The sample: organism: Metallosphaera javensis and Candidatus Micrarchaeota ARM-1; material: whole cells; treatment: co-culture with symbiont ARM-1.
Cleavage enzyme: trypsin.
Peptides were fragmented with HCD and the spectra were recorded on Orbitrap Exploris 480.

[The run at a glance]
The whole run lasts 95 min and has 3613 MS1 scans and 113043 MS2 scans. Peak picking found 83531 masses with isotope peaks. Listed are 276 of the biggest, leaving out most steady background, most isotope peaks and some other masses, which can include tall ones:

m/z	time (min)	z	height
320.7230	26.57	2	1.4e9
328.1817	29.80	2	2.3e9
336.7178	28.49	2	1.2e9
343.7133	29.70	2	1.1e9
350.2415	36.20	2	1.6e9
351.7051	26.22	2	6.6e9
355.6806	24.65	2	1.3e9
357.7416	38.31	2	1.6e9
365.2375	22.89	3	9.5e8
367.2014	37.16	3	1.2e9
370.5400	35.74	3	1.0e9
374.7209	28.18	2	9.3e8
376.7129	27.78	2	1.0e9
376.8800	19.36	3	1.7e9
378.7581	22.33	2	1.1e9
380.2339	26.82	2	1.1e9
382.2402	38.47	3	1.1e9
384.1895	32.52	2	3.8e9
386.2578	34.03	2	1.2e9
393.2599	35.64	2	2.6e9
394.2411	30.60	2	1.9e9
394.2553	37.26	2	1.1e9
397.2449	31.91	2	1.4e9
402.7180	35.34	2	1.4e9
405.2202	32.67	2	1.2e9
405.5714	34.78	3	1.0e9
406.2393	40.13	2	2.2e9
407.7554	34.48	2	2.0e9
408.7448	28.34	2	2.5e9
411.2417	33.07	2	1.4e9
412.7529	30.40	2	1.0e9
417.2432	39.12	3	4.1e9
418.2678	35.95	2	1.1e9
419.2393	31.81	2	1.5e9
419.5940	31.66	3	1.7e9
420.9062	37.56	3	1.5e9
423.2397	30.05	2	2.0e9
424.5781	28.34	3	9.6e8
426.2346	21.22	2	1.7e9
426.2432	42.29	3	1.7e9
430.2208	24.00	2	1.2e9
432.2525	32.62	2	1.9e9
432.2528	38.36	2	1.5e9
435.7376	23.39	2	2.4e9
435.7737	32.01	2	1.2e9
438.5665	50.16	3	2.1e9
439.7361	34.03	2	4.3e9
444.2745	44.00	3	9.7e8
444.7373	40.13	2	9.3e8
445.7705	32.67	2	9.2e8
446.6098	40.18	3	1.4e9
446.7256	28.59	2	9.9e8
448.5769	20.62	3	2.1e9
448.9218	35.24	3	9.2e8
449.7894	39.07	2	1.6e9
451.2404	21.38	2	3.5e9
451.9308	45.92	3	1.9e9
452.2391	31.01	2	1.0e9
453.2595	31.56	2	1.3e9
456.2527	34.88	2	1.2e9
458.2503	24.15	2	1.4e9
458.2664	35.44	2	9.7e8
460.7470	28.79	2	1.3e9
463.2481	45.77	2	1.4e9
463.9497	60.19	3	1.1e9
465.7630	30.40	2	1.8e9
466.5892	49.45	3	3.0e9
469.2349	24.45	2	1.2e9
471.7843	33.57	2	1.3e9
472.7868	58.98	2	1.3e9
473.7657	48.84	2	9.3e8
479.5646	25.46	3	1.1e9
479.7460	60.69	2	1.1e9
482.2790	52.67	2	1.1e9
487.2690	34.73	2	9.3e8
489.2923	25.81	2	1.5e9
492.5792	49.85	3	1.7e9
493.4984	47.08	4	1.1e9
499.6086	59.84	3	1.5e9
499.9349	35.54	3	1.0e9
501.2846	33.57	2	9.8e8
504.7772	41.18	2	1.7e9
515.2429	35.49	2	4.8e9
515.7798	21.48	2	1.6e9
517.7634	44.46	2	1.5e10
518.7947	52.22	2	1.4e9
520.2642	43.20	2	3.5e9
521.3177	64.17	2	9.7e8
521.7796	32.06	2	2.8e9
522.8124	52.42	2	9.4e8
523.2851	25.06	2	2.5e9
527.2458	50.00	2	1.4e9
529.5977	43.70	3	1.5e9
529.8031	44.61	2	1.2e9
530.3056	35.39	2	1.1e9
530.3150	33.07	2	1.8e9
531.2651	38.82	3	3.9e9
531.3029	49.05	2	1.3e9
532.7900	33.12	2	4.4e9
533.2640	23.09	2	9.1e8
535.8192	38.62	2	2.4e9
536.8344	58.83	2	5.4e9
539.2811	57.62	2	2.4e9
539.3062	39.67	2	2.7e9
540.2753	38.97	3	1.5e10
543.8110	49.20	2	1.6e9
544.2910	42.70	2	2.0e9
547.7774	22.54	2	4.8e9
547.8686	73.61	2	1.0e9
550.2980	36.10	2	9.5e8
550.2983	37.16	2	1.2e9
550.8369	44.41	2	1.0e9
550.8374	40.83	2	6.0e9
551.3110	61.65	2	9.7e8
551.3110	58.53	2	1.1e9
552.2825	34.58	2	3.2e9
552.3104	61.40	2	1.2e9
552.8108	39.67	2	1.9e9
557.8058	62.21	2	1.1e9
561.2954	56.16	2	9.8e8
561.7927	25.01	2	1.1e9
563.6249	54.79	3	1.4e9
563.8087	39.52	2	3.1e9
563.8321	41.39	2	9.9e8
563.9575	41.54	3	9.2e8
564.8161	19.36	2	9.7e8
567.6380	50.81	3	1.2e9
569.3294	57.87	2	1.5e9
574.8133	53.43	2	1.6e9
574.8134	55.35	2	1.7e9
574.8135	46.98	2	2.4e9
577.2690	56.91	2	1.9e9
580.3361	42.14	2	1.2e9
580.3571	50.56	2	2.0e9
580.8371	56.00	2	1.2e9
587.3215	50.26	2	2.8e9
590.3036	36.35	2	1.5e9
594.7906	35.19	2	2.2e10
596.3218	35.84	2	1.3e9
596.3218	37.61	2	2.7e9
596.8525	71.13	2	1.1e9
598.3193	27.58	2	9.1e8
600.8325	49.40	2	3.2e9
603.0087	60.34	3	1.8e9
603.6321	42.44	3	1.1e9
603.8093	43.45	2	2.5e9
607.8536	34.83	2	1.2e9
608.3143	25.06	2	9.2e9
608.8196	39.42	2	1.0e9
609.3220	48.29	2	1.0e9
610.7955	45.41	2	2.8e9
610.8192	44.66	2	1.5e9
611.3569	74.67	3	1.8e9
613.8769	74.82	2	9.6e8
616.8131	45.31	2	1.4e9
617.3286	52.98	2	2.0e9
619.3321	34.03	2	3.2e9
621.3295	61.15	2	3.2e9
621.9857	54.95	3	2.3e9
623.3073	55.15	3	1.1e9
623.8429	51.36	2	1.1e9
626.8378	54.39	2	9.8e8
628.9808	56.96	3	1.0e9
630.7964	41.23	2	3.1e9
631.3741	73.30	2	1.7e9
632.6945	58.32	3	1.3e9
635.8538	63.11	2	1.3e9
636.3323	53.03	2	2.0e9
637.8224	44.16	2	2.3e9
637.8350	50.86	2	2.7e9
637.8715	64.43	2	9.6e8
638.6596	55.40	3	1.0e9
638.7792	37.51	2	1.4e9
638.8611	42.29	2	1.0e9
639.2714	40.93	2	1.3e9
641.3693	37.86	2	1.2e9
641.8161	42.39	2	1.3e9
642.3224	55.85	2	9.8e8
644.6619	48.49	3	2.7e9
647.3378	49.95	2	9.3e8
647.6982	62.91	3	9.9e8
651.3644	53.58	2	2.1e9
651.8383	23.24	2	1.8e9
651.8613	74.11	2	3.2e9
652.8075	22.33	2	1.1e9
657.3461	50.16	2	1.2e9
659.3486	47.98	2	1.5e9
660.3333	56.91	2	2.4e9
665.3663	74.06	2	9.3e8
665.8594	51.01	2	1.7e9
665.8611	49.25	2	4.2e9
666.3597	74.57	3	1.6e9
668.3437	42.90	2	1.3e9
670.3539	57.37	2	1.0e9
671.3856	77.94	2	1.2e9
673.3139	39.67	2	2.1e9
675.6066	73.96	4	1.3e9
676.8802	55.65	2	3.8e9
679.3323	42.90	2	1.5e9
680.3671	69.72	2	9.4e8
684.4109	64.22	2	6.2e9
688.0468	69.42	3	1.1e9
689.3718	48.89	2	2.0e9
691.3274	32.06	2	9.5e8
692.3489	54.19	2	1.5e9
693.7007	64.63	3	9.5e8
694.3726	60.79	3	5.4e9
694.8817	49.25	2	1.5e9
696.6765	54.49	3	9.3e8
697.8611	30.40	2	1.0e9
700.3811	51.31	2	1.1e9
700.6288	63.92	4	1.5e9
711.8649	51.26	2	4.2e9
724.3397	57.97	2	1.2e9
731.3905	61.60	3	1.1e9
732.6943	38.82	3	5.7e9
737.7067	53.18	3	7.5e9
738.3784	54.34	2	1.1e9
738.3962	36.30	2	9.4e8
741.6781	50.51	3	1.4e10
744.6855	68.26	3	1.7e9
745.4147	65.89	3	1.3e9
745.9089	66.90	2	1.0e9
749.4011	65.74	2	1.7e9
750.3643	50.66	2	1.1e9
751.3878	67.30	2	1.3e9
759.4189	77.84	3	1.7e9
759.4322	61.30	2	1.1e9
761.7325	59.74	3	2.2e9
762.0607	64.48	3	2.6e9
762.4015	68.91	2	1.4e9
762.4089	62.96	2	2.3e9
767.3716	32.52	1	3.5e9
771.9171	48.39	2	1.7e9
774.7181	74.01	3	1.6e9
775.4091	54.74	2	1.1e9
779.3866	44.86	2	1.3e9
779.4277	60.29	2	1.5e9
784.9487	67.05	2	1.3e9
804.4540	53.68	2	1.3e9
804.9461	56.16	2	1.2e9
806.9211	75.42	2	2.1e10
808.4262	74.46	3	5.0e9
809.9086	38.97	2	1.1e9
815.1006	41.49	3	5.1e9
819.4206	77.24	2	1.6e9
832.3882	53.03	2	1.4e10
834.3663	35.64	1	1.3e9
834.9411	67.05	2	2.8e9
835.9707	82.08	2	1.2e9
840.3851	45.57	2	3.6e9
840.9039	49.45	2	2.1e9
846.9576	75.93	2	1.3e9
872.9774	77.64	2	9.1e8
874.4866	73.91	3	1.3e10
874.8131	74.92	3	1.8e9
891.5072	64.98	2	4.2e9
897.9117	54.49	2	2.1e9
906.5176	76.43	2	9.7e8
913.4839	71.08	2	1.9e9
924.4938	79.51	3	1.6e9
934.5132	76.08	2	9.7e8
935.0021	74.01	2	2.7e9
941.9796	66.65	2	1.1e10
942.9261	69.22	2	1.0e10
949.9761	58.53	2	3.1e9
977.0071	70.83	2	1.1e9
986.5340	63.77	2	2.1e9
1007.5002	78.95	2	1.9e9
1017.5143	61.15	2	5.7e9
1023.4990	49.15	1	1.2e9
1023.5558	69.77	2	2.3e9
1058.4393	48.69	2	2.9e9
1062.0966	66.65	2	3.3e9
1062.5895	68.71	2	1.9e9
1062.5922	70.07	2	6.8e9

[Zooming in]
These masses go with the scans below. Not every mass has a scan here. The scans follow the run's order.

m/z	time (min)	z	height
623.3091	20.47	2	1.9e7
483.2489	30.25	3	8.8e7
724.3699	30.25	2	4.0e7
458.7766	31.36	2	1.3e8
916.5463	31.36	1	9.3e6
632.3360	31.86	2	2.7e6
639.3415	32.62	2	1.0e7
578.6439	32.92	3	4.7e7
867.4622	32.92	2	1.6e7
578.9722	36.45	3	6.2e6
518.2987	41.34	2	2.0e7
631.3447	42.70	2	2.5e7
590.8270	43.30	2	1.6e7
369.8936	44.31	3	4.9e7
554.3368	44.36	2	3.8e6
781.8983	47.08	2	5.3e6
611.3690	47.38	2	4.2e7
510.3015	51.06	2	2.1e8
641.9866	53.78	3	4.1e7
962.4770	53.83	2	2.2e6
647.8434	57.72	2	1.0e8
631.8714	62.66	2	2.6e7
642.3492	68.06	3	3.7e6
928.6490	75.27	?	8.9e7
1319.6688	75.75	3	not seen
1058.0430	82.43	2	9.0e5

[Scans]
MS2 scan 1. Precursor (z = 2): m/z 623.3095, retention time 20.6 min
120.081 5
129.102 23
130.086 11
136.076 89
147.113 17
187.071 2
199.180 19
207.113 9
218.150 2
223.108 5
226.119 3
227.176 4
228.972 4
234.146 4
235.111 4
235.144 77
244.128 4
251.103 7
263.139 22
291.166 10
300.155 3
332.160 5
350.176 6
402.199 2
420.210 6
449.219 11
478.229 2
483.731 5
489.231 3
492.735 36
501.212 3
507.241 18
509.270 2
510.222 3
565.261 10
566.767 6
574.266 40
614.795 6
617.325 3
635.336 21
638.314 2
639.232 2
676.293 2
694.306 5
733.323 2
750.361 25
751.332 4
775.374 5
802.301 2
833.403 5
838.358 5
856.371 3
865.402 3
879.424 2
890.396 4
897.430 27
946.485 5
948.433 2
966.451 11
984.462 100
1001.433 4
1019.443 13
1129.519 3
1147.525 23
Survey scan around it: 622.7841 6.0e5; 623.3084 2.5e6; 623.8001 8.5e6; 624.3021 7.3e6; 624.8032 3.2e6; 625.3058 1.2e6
Assigned peaks: none
Ranking: unidentified

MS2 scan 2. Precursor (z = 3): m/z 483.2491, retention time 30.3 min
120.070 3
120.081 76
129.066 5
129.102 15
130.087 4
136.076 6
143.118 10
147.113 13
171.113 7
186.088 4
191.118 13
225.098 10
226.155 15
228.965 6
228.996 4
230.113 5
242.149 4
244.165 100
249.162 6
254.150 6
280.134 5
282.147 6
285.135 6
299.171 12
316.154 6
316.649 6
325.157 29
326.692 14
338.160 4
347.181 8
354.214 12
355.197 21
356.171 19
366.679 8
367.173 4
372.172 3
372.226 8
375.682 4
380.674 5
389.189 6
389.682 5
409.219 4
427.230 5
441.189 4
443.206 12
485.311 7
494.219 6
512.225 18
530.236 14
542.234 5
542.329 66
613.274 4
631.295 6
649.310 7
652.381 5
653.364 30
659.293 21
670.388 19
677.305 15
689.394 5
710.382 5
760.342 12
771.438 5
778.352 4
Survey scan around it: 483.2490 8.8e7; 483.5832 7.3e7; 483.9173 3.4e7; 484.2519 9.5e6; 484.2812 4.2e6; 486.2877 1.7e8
Assigned peaks:
- 120.081: immonium F
- 129.102: y1-H2O
- 130.087: y1-NH3
- 143.118: internal GL-CO
- 147.113: y1
- 171.113: internal GL
- 186.088: internal QG
- 191.118: a2
- 225.098: internal HS
- 226.155: y2-H2O
- 230.113: internal TQ
- 242.149: internal LQ
- 244.165: y2
- 285.135: internal FH
- 299.171: internal QGL
- 338.160: b3-H2O
- 354.214: y3-H2O
- 355.197: y3-NH3
- 356.171: b3
- 372.226: y3
- 380.674: b7-H2O 2+
- 389.682: b7 2+
- 427.230: internal QGLQ
- 443.206: b4
- 485.311: y4
- 512.225: b5-H2O
- 530.236: b5
- 542.329: y5
- 649.310: a6
- 653.364: y6-NH3
- 659.293: b6-H2O
- 670.388: y6
- 677.305: b6
- 760.342: b7-H2O
- 771.438: y7
- 778.352: b7
Ranking:
1) AFHSSFTQGLQPK, 99%

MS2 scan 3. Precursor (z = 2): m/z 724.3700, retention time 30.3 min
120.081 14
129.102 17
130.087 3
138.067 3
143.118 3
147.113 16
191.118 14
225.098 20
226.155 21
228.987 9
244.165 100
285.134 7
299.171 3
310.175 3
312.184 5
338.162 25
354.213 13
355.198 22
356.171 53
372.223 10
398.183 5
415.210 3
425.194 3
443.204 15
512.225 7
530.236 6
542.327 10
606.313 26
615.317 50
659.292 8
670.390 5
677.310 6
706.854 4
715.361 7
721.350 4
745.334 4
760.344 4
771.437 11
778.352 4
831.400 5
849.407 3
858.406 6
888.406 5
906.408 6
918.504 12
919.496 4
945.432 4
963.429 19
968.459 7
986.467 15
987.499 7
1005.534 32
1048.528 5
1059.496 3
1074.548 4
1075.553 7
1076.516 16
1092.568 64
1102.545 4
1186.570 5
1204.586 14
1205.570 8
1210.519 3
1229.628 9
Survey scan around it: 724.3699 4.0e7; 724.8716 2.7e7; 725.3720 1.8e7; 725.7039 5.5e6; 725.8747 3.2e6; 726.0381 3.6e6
The same neutral mass as scan 2, in a different charge state and at about the same time. The peaks in common include that scan's b6, b7, y1, y2, y3, y5, y6 and y7.
Assigned peaks:
- 120.081: immonium F
- 129.102: y1-H2O
- 130.087: y1-NH3
- 147.113: y1
- 191.118: a2
- 225.098: internal HS
- 226.155: y2-H2O
- 244.165: y2
- 285.134: internal FH
- 299.171: internal QGL
- 338.162: b3-H2O
- 354.213: y3-H2O
- 355.198: y3-NH3
- 356.171: b3
- 372.223: y3
- 415.210: a4
- 425.194: b4-H2O
- 443.204: b4
- 512.225: b5-H2O
- 530.236: b5
- 542.327: y5
- 606.313: y11-H2O 2+
- 615.317: y11 2+
- 659.292: b6-H2O
- 670.390: y6
- 677.310: b6
- 715.361: precursor-H2O 2+
- 760.344: b7-H2O
- 771.437: y7
- 778.352: b7
- 888.406: b8-H2O
- 906.408: b8
- 918.504: y8
- 945.432: b9-H2O
- 963.429: b9
- 1005.534: y9
- 1059.496: b10-NH3
- 1074.548: y10-H2O
- 1075.553: y10-NH3
- 1076.516: b10
- 1092.568: y10
- 1186.570: b11-H2O
- 1204.586: b11
- 1229.628: y11
Ranking:
1) AFHSSFTQGLQPK, 99%

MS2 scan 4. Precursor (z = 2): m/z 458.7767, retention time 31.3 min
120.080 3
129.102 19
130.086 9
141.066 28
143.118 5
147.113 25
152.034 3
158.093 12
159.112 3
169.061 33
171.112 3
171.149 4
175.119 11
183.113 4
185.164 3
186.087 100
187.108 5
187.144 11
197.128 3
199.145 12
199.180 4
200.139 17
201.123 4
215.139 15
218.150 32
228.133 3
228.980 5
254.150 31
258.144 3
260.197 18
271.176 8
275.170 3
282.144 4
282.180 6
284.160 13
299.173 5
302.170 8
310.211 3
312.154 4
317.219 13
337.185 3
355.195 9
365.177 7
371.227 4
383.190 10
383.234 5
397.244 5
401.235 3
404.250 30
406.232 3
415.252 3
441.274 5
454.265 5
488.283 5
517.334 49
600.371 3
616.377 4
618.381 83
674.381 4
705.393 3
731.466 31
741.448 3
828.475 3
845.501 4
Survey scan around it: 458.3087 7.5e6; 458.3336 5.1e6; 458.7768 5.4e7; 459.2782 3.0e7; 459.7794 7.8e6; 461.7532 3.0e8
Assigned peaks:
- 129.102: y1-H2O
- 130.086: y1-NH3
- 143.118: internal VA-CO
- 147.113: y1
- 158.093: a2
- 159.112: internal SV-CO
- 169.061: b2-NH3
- 171.112: internal VA
- 186.087: b2
- 187.108: internal SV
- 187.144: internal IT-CO
- 197.128: internal IT-H2O
- 200.139: y2-H2O
- 201.123: y2-NH3
- 215.139: internal IT
- 218.150: y2
- 228.133: internal NI
- 258.144: internal SVA
- 271.176: a3
- 282.144: b3-NH3
- 284.160: internal TLS-H2O
- 299.173: b3
- 302.170: internal TLS
- 317.219: y3
- 371.227: internal LSVA
- 383.190: b4-NH3
- 404.250: y4
- 415.252: internal ITLS
- 517.334: y5
- 600.371: y6-H2O
- 618.381: y6
- 731.466: y7
- 828.475: y8-NH3
- 845.501: y8
Ranking:
1) ANITLSVAK, 99%

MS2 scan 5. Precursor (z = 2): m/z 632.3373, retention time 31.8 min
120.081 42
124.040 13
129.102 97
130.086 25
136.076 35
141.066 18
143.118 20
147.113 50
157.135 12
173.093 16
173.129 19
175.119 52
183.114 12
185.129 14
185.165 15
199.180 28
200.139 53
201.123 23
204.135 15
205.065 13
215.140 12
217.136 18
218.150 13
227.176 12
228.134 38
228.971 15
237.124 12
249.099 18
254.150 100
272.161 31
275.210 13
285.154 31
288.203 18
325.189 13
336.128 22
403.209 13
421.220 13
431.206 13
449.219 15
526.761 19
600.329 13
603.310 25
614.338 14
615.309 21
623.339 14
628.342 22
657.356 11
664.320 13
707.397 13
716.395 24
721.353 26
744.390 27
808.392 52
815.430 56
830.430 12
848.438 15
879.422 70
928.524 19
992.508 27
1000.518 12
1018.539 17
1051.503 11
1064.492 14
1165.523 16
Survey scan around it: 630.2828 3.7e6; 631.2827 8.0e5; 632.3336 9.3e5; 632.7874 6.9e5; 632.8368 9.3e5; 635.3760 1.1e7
Assigned peaks:
- 129.102: y1-H2O
- 130.086: y1-NH3
- 141.066: b2-H2O
- 147.113: y1
- 200.139: y2-H2O
- 201.123: y2-NH3
- 218.150: y2
- 254.150: b3-H2O
- 272.161: b3
- 431.206: y9-H2O 2+
- 600.329: b7
- 623.339: precursor-H2O 2+
- 657.356: b8
- 664.320: y6
- 721.353: y7
- 744.390: y8-CH4SO
- 808.392: y8
- 815.430: y9-CH4SO
- 879.422: y9
- 992.508: y10
Ranking:
1) GTIIASGGM(+15.99)ELAK, 99%

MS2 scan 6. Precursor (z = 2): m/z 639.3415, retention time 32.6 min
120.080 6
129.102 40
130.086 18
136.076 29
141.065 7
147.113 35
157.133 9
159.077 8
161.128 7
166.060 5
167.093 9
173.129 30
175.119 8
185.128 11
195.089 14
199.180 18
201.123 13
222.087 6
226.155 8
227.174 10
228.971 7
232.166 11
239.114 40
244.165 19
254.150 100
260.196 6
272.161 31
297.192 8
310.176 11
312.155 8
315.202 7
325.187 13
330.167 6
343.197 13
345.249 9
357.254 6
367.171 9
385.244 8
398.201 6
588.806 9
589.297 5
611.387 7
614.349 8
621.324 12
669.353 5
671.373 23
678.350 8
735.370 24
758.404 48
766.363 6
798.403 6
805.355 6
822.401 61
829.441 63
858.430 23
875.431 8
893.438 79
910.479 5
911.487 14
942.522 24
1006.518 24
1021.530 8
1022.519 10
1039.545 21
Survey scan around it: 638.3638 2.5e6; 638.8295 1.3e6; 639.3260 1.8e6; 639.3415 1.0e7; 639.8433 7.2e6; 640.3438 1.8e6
Assigned peaks: none
Ranking: none found

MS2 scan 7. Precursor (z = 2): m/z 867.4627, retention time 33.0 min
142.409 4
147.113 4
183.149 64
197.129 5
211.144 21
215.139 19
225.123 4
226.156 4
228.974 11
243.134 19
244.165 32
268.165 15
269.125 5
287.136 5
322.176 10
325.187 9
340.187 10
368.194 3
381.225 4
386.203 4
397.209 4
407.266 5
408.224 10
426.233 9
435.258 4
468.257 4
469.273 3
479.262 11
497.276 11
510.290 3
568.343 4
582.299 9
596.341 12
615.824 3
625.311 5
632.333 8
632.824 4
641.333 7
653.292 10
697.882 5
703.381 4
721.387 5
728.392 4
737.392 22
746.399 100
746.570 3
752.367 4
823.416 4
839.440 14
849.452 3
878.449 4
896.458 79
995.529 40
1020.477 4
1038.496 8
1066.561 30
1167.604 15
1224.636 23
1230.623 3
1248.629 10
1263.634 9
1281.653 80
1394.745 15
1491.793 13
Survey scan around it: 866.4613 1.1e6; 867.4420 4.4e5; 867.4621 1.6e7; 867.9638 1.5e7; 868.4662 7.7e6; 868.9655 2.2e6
Assigned peaks:
- 147.113: y1
- 183.149: internal IP-CO
- 211.144: internal IP
- 215.139: a2
- 225.123: b2-H2O
- 226.156: y2-H2O
- 243.134: b2
- 244.165: y2
- 268.165: internal PLG
- 287.136: internal GGTA
- 322.176: b3-H2O
- 325.187: internal PLGG
- 340.187: b3
- 381.225: y3
- 426.233: internal PLGGT
- 435.258: b4-H2O
- 468.257: y4
- 510.290: b5
- 582.299: y5
- 632.333: y14-H2O 2+
- 632.824: y14-NH3 2+
- 641.333: y14 2+
- 721.387: b8-H2O
- 737.392: y16-H2O 2+
- 746.399: y16 2+
- 839.440: y8
- 878.449: y9-H2O
- 896.458: y9
- 995.529: y10
- 1066.561: y11
- 1167.604: y12
- 1224.636: y13
- 1263.634: y14-H2O
- 1281.653: y14
- 1394.745: y15
- 1491.793: y16
Ranking:
1) EIPLGGTAVGTGVNSHPK, 99%

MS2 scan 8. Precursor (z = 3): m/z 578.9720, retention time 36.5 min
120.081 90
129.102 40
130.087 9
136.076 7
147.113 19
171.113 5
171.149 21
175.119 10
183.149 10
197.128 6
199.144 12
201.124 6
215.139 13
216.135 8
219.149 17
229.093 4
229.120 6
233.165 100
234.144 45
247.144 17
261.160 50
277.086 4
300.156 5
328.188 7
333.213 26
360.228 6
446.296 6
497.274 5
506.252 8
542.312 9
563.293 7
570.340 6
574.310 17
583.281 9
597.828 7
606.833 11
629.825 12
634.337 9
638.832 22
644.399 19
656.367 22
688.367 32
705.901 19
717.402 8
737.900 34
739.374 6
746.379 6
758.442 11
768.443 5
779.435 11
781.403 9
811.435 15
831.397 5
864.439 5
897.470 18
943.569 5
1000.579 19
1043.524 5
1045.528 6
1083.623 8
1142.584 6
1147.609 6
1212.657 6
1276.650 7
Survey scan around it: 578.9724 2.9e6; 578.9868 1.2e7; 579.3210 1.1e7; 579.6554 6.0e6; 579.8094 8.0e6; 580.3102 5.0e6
Assigned peaks:
- 129.102: y1-H2O
- 130.087: y1-NH3
- 147.113: y1
- 215.139: a2
- 583.281: y5
- 737.900: y16-H2O 2+
- 739.374: y7
- 746.379: b16 2+
Ranking:
1) EIPLGGTAVGTGVN(+0.98)SHPK, 45%

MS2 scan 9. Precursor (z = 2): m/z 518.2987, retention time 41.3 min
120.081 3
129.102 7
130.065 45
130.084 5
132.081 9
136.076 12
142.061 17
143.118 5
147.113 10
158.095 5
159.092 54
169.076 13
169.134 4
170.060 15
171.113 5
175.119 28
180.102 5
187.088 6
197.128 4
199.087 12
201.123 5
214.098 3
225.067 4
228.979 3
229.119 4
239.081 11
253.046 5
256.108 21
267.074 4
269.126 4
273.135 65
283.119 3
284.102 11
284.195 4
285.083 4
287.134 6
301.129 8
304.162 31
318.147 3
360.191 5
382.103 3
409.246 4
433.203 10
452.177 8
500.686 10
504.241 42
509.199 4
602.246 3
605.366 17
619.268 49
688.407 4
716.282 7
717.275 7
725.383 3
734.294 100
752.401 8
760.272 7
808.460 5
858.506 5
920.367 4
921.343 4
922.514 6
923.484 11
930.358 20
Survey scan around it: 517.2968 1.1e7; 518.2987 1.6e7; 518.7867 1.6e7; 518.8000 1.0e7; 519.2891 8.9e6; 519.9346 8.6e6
Assigned peaks:
- 129.102: y1-H2O
- 130.084: y1-NH3
- 136.076: immonium Y
- 143.118: a2
- 147.113: y1
- 171.113: b2
- 284.195: b3
- 409.246: y3
- 605.366: y5
- 688.407: y6-CH4SO
- 752.401: y6
- 858.506: y8-CH4SO
- 922.514: y8
Ranking:
1) LGIM(+15.99)PVYVK, 90%

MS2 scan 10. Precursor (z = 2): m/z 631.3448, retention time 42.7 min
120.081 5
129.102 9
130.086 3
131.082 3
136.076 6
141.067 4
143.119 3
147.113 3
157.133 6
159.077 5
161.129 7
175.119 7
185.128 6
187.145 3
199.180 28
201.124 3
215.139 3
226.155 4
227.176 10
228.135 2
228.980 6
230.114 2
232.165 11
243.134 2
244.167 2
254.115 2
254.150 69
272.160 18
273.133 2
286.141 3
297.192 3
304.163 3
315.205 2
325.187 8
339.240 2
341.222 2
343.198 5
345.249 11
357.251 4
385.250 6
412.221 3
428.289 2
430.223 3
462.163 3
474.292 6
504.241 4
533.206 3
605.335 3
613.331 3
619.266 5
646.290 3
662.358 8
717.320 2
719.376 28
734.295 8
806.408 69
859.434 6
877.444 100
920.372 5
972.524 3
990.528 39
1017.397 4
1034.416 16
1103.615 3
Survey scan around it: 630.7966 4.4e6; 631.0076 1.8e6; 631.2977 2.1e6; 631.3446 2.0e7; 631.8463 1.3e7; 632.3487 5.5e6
Assigned peaks: none
Ranking: unassigned

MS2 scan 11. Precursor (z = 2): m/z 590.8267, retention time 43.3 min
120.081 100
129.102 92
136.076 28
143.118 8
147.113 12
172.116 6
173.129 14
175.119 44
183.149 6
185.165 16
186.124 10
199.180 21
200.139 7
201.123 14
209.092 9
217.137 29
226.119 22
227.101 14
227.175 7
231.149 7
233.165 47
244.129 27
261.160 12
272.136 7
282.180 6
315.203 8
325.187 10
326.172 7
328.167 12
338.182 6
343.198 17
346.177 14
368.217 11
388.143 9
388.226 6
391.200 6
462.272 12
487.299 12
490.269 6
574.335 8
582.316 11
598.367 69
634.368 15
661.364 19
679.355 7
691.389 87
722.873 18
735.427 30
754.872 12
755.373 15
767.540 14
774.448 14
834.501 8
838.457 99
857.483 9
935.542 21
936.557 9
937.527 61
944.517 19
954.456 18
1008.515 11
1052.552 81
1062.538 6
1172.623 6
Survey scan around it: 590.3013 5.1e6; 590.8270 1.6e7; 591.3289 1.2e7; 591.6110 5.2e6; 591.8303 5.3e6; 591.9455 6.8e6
Assigned peaks:
- 120.081: immonium F
- 175.119: y1
- 226.119: b2-H2O
- 227.101: b2-NH3
- 244.129: b2
- 272.136: y2-NH3
- 315.203: a3
- 325.187: b3-H2O
- 326.172: b3-NH3
- 343.198: b3
- 462.272: a4
- 487.299: y4
- 490.269: b4
- 582.316: precursor-NH3 2+
- 634.368: y5
- 691.389: y6
- 838.457: y7
- 937.527: y8
- 1052.552: y9
Ranking:
1) KDVFGFVVNR, 99%

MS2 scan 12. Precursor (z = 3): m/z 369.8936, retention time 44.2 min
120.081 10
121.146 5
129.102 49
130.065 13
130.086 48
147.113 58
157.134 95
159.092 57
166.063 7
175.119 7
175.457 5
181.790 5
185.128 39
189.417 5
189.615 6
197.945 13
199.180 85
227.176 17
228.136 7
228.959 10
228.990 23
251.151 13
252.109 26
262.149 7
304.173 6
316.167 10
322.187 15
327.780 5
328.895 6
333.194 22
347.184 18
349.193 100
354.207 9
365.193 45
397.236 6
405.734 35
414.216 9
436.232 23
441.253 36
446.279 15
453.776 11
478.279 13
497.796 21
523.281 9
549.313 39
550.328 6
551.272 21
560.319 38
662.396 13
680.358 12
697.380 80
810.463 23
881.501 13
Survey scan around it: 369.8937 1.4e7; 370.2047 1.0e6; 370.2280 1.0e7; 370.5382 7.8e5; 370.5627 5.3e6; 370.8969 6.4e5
Assigned peaks:
- 129.102: y1-H2O
- 130.086: y1-NH3
- 147.113: y1
- 157.134: internal LA-CO
- 159.092: immonium W
- 185.128: internal LA
- 199.180: a2
- 227.176: b2
- 228.136: internal NL
- 251.151: internal IH
- 252.109: internal HN
- 316.167: y2-NH3
- 322.187: internal AIH
- 333.194: y2
- 349.193: y5 2+
- 365.193: internal IHN
- 405.734: y6 2+
- 414.216: internal NLW
- 436.232: internal AIHN
- 441.253: y7 2+
- 446.279: y3
- 478.279: internal IHNL
- 497.796: y8 2+
- 551.272: internal HNLW
- 560.319: y4
- 662.396: b6
- 680.358: y5-NH3
- 697.380: y5
- 810.463: y6
- 881.501: y7
Ranking:
1) LLAIHNLWK, 99%

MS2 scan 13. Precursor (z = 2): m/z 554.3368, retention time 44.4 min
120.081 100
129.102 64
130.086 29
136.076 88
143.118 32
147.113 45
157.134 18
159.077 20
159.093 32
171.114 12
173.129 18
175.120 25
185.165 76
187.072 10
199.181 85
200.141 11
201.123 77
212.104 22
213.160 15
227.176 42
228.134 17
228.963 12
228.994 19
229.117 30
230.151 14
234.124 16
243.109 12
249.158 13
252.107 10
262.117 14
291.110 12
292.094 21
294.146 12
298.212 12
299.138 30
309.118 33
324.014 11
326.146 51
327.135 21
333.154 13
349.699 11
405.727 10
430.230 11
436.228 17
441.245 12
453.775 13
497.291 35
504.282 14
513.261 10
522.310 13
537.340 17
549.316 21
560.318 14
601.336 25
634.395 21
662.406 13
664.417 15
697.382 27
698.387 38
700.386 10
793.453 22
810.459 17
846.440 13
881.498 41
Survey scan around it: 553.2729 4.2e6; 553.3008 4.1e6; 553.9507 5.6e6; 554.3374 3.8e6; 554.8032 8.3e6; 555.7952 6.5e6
Same neutral mass as scan 12, in a different charge state and at about the same time. The peaks in common include that scan's b6, y1, y4, y5, y6, y6 2+, y7 and y7 2+.
Assigned peaks:
- 129.102: y1-H2O
- 130.086: y1-NH3
- 147.113: y1
- 159.093: immonium W
- 199.181: a2
- 227.176: b2
- 298.212: b3
- 405.727: y6 2+
- 436.228: internal AIHN
- 441.245: y7 2+
- 560.318: y4
- 662.406: b6
- 697.382: y5
- 810.459: y6
- 881.498: y7
Ranking:
1) LLAIHNLWK, 99%

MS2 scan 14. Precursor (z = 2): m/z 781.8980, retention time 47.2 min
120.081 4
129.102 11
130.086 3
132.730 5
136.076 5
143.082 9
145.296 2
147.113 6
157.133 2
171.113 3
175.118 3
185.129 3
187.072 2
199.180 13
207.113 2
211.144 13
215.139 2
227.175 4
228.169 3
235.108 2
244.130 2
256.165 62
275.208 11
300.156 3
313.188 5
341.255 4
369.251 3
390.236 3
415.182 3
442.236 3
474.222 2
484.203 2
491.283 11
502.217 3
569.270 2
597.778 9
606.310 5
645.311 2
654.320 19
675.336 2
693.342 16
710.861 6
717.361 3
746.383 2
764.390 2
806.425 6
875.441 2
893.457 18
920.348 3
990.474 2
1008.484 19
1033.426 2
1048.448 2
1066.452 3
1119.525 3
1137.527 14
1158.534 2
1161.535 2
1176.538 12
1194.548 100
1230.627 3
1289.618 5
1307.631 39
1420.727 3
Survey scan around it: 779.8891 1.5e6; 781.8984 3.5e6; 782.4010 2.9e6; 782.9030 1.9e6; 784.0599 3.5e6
Assigned peaks:
- 129.102: y1-H2O
- 130.086: y1-NH3
- 143.082: b2
- 147.113: y1
- 157.133: internal AI-CO
- 171.113: internal IG
- 185.129: internal AI
- 187.072: internal GE
- 199.180: internal II-CO
- 227.175: internal II
- 228.169: a3
- 244.130: internal DK
- 256.165: b3
- 275.208: y2
- 300.156: internal IGE
- 341.255: a4
- 369.251: b4
- 390.236: y3
- 415.182: internal IGED
- 491.283: y4
- 569.270: y10 2+
- 597.778: y11 2+
- 606.310: y5
- 645.311: y12-H2O 2+
- 654.320: y12 2+
- 675.336: y6-H2O
- 693.342: y6
- 710.861: y13 2+
- 746.383: y14 2+
- 806.425: y7
- 875.441: y8-H2O
- 893.457: y8
- 990.474: y9-H2O
- 1008.484: y9
- 1119.525: y10-H2O
- 1137.527: y10
- 1176.538: y11-H2O
- 1194.548: y11
- 1289.618: y12-H2O
- 1307.631: y12
- 1420.727: y13
Ranking:
1) AAIIGEDSLSDTDKK, 99%

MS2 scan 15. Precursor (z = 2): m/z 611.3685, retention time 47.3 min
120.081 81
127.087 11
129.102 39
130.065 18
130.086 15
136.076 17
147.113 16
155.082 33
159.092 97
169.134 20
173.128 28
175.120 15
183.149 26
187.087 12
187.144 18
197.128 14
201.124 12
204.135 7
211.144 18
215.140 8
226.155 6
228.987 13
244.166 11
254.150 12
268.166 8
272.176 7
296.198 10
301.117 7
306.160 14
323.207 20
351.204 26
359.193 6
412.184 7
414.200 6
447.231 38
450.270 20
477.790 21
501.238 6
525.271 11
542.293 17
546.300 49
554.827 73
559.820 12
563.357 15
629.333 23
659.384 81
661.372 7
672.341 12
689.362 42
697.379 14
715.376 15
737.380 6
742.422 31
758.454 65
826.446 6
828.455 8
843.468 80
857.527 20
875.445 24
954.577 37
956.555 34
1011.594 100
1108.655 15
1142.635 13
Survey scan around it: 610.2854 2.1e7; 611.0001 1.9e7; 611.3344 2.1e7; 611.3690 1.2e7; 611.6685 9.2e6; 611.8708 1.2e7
Assigned peaks:
- 175.120: y1
- 183.149: a2
- 211.144: b2
- 254.150: internal GPV
- 268.166: b3
- 296.198: internal PVV
- 351.204: internal PGPV
- 447.231: y4
- 450.270: internal PGPVV
- 477.790: y9 2+
- 546.300: y5
- 554.827: y11 2+
- 563.357: b6
- 659.384: y6
- 758.454: y7
- 857.527: y8
- 954.577: y9
- 1011.594: y10
- 1108.655: y11
Ranking:
1) LPGPVVLVGSQR, 99%
Further peaks fit a co-eluting peptide: KEGNLFWITLNRPDK/3 at m/z 611.00, with y1 147.113, y3 359.193, b5 542.293, y5 629.333, b6 689.362, y6 742.422, y7 843.468, b7 875.445, y8 956.555, y9 1142.635

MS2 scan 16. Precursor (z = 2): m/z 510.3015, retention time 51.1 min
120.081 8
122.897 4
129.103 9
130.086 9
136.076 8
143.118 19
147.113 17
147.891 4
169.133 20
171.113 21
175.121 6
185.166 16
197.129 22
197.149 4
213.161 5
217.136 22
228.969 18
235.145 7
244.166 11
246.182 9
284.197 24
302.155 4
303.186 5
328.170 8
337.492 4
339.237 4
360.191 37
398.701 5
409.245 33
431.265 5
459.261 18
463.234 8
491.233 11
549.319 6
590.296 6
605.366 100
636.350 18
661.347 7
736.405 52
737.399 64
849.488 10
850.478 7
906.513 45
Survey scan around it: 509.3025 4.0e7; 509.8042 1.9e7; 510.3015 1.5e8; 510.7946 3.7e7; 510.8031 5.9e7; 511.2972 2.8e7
Compared with scan 9, the neutral mass is about 15.99 Da lighter. Recurring here: scan 9's b2, b3, y1, y3 and y5. Moved by the same mass: that scan's y6 to 736.405, y8 to 906.513.
Assigned peaks:
- 129.103: y1-H2O
- 130.086: y1-NH3
- 136.076: immonium Y
- 143.118: a2
- 147.113: y1
- 169.133: internal PV-CO
- 171.113: b2
- 197.129: internal PV
- 246.182: y2
- 284.197: b3
- 302.155: internal GIM
- 303.186: y5 2+
- 328.170: internal MPV
- 360.191: y6-NH3 2+
- 409.245: y3
- 459.261: internal PVYV
- 491.233: internal MPVY
- 605.366: y5
- 736.405: y6
- 849.488: y7
- 906.513: y8
Ranking:
1) LGIMPVYVK, 99%

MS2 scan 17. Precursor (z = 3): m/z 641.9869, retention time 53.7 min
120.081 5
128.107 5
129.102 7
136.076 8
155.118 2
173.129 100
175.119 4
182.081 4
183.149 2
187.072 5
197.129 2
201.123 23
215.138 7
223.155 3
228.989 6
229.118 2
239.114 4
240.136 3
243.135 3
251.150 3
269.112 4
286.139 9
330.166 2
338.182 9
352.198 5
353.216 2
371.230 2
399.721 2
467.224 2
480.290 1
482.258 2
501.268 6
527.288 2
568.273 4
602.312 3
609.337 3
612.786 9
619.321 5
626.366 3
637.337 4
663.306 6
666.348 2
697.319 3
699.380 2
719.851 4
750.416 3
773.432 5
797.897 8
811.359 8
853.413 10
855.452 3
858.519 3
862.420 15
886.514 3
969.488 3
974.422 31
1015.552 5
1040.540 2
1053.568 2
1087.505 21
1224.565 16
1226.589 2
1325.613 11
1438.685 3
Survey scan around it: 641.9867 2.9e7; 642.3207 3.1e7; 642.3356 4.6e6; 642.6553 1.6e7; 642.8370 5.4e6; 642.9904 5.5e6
Assigned peaks:
- 136.076: immonium Y
- 173.129: a2
- 175.119: y1
- 187.072: internal EG
- 197.129: internal LT-H2O
- 201.123: b2
- 215.138: internal LT
- 223.155: internal HI-CO
- 229.118: internal VE
- 239.114: internal TH
- 251.150: internal HI
- 286.139: internal VEG
- 330.166: b3
- 338.182: y2
- 352.198: internal LTH
- 371.230: internal GVLT
- 467.224: y3
- 568.273: y4
- 612.786: y9 2+
- 663.306: y10 2+
- 697.319: y5
- 719.851: y11 2+
- 797.897: y13 2+
- 811.359: y6
- 853.413: y14-H2O 2+
- 862.420: y14 2+
- 974.422: y7
- 1087.505: y8
- 1224.565: y9
- 1325.613: y10
- 1438.685: y11
Ranking:
1) TVEGVLTHIYNETEYR, 99%

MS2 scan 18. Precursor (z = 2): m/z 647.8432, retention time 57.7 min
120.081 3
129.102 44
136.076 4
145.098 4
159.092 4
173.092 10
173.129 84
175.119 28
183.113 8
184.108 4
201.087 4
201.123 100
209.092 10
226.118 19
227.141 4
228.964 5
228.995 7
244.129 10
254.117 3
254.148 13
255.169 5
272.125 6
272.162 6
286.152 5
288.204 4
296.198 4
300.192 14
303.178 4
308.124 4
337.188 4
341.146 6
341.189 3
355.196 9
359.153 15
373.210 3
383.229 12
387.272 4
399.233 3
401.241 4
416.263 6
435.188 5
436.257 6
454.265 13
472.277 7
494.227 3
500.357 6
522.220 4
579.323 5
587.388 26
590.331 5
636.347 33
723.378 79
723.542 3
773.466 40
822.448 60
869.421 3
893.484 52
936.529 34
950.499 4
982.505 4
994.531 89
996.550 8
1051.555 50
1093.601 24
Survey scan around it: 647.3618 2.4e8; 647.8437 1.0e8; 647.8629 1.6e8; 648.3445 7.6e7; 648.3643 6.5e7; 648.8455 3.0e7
Assigned peaks:
- 136.076: immonium Y
- 159.092: immonium W
- 175.119: y1
- 226.118: b2-H2O
- 244.129: b2
- 288.204: y2
- 300.192: internal SLV
- 341.146: b3-H2O
- 359.153: b3
- 387.272: y3
- 494.227: a4
- 500.357: y4
- 522.220: b4
- 587.388: y5
- 590.331: y9 2+
- 773.466: y6
- 936.529: y7
- 1051.555: y8
Ranking:
1) DKDYWSLVIR, 99%

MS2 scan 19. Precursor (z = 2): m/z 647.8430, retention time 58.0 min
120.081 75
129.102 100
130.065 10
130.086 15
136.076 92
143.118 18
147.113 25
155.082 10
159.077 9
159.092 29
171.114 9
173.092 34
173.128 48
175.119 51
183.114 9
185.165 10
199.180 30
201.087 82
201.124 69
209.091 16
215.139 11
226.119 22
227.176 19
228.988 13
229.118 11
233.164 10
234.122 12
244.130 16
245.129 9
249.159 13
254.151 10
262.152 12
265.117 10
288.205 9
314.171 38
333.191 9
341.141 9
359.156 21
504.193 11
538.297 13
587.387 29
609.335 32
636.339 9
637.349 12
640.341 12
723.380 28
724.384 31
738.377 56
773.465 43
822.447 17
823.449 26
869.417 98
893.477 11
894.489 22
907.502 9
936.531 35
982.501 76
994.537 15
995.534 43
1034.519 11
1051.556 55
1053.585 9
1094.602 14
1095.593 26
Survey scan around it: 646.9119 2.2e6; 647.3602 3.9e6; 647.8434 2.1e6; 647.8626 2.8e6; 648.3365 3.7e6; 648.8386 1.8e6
Same precursor as scan 18 and at about the same time. The peaks in common include that scan's b2, b3, y1, y2, y5, y6, y7 and y8.
Assigned peaks:
- 136.076: immonium Y
- 159.092: immonium W
- 175.119: y1
- 226.119: b2-H2O
- 244.130: b2
- 288.205: y2
- 359.156: b3
- 587.387: y5
- 773.465: y6
- 936.531: y7
- 1051.556: y8
Ranking:
1) DKDYWSLVIR, 99%

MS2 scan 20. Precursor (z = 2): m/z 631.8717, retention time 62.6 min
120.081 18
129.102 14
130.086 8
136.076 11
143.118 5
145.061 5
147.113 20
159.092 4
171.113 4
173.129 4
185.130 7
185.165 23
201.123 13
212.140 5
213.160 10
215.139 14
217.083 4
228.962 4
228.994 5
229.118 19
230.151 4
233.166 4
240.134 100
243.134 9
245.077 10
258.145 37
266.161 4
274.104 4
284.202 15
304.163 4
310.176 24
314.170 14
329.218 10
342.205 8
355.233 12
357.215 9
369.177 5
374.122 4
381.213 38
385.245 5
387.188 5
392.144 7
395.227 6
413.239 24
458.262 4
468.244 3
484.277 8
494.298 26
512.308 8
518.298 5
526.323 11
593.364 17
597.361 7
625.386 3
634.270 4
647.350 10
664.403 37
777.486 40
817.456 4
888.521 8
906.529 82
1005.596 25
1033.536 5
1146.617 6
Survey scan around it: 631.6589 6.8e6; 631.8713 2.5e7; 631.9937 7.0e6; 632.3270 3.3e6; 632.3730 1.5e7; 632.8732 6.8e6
Assigned peaks:
- 129.102: y1-H2O
- 130.086: y1-NH3
- 136.076: immonium Y
- 143.118: internal AV-CO
- 145.061: b2
- 147.113: y1
- 171.113: internal AV
- 173.129: internal SL-CO
- 185.130: internal IA
- 185.165: internal LV-CO
- 201.123: internal SL
- 213.160: internal LV
- 215.139: internal EI-CO
- 229.118: internal VE
- 230.151: a3
- 240.134: b3-H2O
- 243.134: internal EI
- 258.145: b3
- 310.176: y2
- 314.170: internal EIA
- 329.218: a4
- 342.205: internal LVE
- 355.233: internal AVIA
- 357.215: b4
- 381.213: y3
- 413.239: internal VEIA
- 468.244: b5-H2O
- 494.298: y4
- 593.364: y5
- 664.403: y6
- 777.486: y7
- 888.521: y8-H2O
- 906.529: y8
- 1005.596: y9
Ranking:
1) GSLVEIAVIAYK, 99%

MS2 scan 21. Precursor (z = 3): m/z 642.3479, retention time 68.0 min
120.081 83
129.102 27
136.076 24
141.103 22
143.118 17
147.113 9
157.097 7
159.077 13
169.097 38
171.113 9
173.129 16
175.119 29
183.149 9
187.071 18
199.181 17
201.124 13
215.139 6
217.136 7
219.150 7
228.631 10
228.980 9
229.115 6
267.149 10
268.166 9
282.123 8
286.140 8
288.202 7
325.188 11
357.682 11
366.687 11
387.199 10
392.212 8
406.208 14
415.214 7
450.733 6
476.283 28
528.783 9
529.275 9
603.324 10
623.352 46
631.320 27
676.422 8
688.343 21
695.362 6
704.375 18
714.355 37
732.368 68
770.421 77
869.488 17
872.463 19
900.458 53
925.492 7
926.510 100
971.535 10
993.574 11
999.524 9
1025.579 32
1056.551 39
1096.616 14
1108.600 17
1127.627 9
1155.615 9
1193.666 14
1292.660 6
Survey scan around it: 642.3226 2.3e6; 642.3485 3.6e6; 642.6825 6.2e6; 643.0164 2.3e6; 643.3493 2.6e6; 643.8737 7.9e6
Assigned peaks:
- 120.081: immonium F
- 129.102: internal VG-CO
- 141.103: internal PA-CO
- 143.118: internal AV-CO
- 157.097: internal VG
- 169.097: internal PA
- 171.113: internal AV
- 175.119: y1
- 215.139: internal TL
- 268.166: internal PAV
- 288.202: y2
- 325.188: internal PAVG
- 357.682: b6-H2O 2+
- 366.687: b6 2+
- 387.199: b3
- 406.208: b7-H2O 2+
- 415.214: b7 2+
- 450.733: b8 2+
- 476.283: y4
- 528.783: b10 2+
- 603.324: a5
- 623.352: y5
- 631.320: b5
- 704.375: a6
- 714.355: b6-H2O
- 732.368: b6
- 770.421: y6
- 869.488: y7
- 872.463: a8
- 900.458: b8
- 926.510: y8
- 971.535: a9
- 999.524: b9
- 1025.579: y9
- 1056.551: b10
- 1096.616: y10
- 1127.627: a11
- 1155.615: b11
- 1193.666: y11
Ranking:
1) RETPFTPAVGVFFSTLR, 99%

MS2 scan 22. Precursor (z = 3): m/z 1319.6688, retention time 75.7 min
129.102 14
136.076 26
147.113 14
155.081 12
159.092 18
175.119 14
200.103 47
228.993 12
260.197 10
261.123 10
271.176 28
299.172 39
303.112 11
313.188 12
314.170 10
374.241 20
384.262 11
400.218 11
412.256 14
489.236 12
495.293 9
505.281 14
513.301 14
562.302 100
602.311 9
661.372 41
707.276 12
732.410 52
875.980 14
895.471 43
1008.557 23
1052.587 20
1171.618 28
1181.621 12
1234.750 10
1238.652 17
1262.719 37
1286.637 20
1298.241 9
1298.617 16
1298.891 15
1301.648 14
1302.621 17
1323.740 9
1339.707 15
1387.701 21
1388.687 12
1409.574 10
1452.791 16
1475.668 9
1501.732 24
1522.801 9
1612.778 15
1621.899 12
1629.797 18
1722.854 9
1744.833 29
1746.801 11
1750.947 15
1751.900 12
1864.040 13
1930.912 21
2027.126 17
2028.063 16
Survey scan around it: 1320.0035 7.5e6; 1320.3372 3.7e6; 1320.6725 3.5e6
Assigned peaks:
- 129.102: y1-H2O
- 136.076: immonium Y
- 147.113: y1
- 155.081: internal GP
- 159.092: immonium W
- 200.103: b3
- 260.197: y2
- 261.123: internal PY
- 271.176: a4
- 299.172: b4
- 303.112: internal GMN
- 374.241: y3
- 384.262: a5
- 412.256: b5
- 489.236: internal PYVE
- 495.293: b6-H2O
- 505.281: y4
- 513.301: b6
- 562.302: y5
- 661.372: y6
- 732.410: y7
- 875.980: b17 2+
- 895.471: y8
- 1008.557: y9
- 1052.587: b11
- 1171.618: y10
- 1262.719: b13
- 1286.637: y11
- 1387.701: y12
- 1501.732: y13
- 1612.778: y14-NH3
- 1621.899: b16
- 1629.797: y14
- 1722.854: y29 2+
- 1744.833: y15
- 1750.947: b17
- 1864.040: b18
- 1930.912: y16
Ranking:
1) GAAVLTGPTQRPLPYVELYWDQNTDYLYAVGMNLK, 99%

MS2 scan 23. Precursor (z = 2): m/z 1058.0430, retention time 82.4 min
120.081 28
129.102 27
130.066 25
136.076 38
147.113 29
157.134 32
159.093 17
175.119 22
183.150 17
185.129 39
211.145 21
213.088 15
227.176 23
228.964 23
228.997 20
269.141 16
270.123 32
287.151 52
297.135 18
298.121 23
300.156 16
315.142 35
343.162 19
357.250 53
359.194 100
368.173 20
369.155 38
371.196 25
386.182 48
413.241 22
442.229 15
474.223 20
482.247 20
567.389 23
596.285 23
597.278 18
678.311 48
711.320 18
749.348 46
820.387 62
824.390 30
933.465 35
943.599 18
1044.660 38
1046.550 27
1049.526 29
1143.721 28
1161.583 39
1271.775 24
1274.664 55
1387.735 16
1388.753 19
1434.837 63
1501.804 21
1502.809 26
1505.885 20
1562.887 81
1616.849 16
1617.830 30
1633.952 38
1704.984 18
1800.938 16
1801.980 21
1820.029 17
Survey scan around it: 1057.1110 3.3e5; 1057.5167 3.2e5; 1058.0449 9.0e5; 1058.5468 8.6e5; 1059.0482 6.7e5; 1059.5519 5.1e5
Assigned peaks:
- 120.081: immonium F
- 129.102: y1-H2O
- 147.113: y1
- 157.134: internal AL-CO
- 159.093: immonium W
- 185.129: internal AL
- 213.088: internal DP
- 227.176: internal IL
- 287.151: a2
- 297.135: b2-H2O
- 298.121: b2-NH3
- 300.156: internal ALD
- 315.142: b2
- 343.162: internal LDN
- 359.194: y3
- 368.173: b3-H2O
- 369.155: b3-NH3
- 386.182: b3
- 413.241: internal DIIA
- 474.223: y4
- 482.247: b4-NH3
- 596.285: b5-H2O
- 597.278: b5-NH3
- 678.311: y6
- 711.320: b6-NH3
- 749.348: y7
- 820.387: y8
- 824.390: b7-NH3
- 933.465: y9
- 1046.550: y10
- 1049.526: precursor-NH3 2+
- 1161.583: y11
- 1274.664: y12
- 1387.735: y13
- 1501.804: y14
- 1502.809: y14 isotope
- 1800.938: y17
Ranking:
1) QWALDNILDIIAAGFDPDK, 99%

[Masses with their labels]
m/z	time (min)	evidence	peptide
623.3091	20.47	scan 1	unlabelled
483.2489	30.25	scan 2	AFHSSFTQGLQPK
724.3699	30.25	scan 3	AFHSSFTQGLQPK
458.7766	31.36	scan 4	ANITLSVAK
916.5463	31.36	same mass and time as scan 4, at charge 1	ANITLSVAK
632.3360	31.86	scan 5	GTIIASGGM(+15.99)ELAK
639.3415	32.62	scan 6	unlabelled
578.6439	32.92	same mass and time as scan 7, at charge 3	EIPLGGTAVGTGVNSHPK
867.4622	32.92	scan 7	EIPLGGTAVGTGVNSHPK
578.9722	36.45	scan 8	EIPLGGTAVGTGVN(+0.98)SHPK (only a guess)
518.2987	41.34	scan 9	LGIM(+15.99)PVYVK
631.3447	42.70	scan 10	unlabelled
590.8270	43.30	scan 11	KDVFGFVVNR
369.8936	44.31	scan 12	LLAIHNLWK
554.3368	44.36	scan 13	LLAIHNLWK
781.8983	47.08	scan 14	AAIIGEDSLSDTDKK
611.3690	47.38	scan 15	LPGPVVLVGSQR
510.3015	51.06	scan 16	LGIMPVYVK
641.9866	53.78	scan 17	TVEGVLTHIYNETEYR
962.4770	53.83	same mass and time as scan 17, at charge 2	TVEGVLTHIYNETEYR
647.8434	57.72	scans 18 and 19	DKDYWSLVIR
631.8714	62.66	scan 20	GSLVEIAVIAYK
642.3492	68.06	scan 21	RETPFTPAVGVFFSTLR
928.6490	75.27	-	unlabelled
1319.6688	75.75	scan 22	GAAVLTGPTQRPLPYVELYWDQNTDYLYAVGMNLK
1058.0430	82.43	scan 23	QWALDNILDIIAAGFDPDK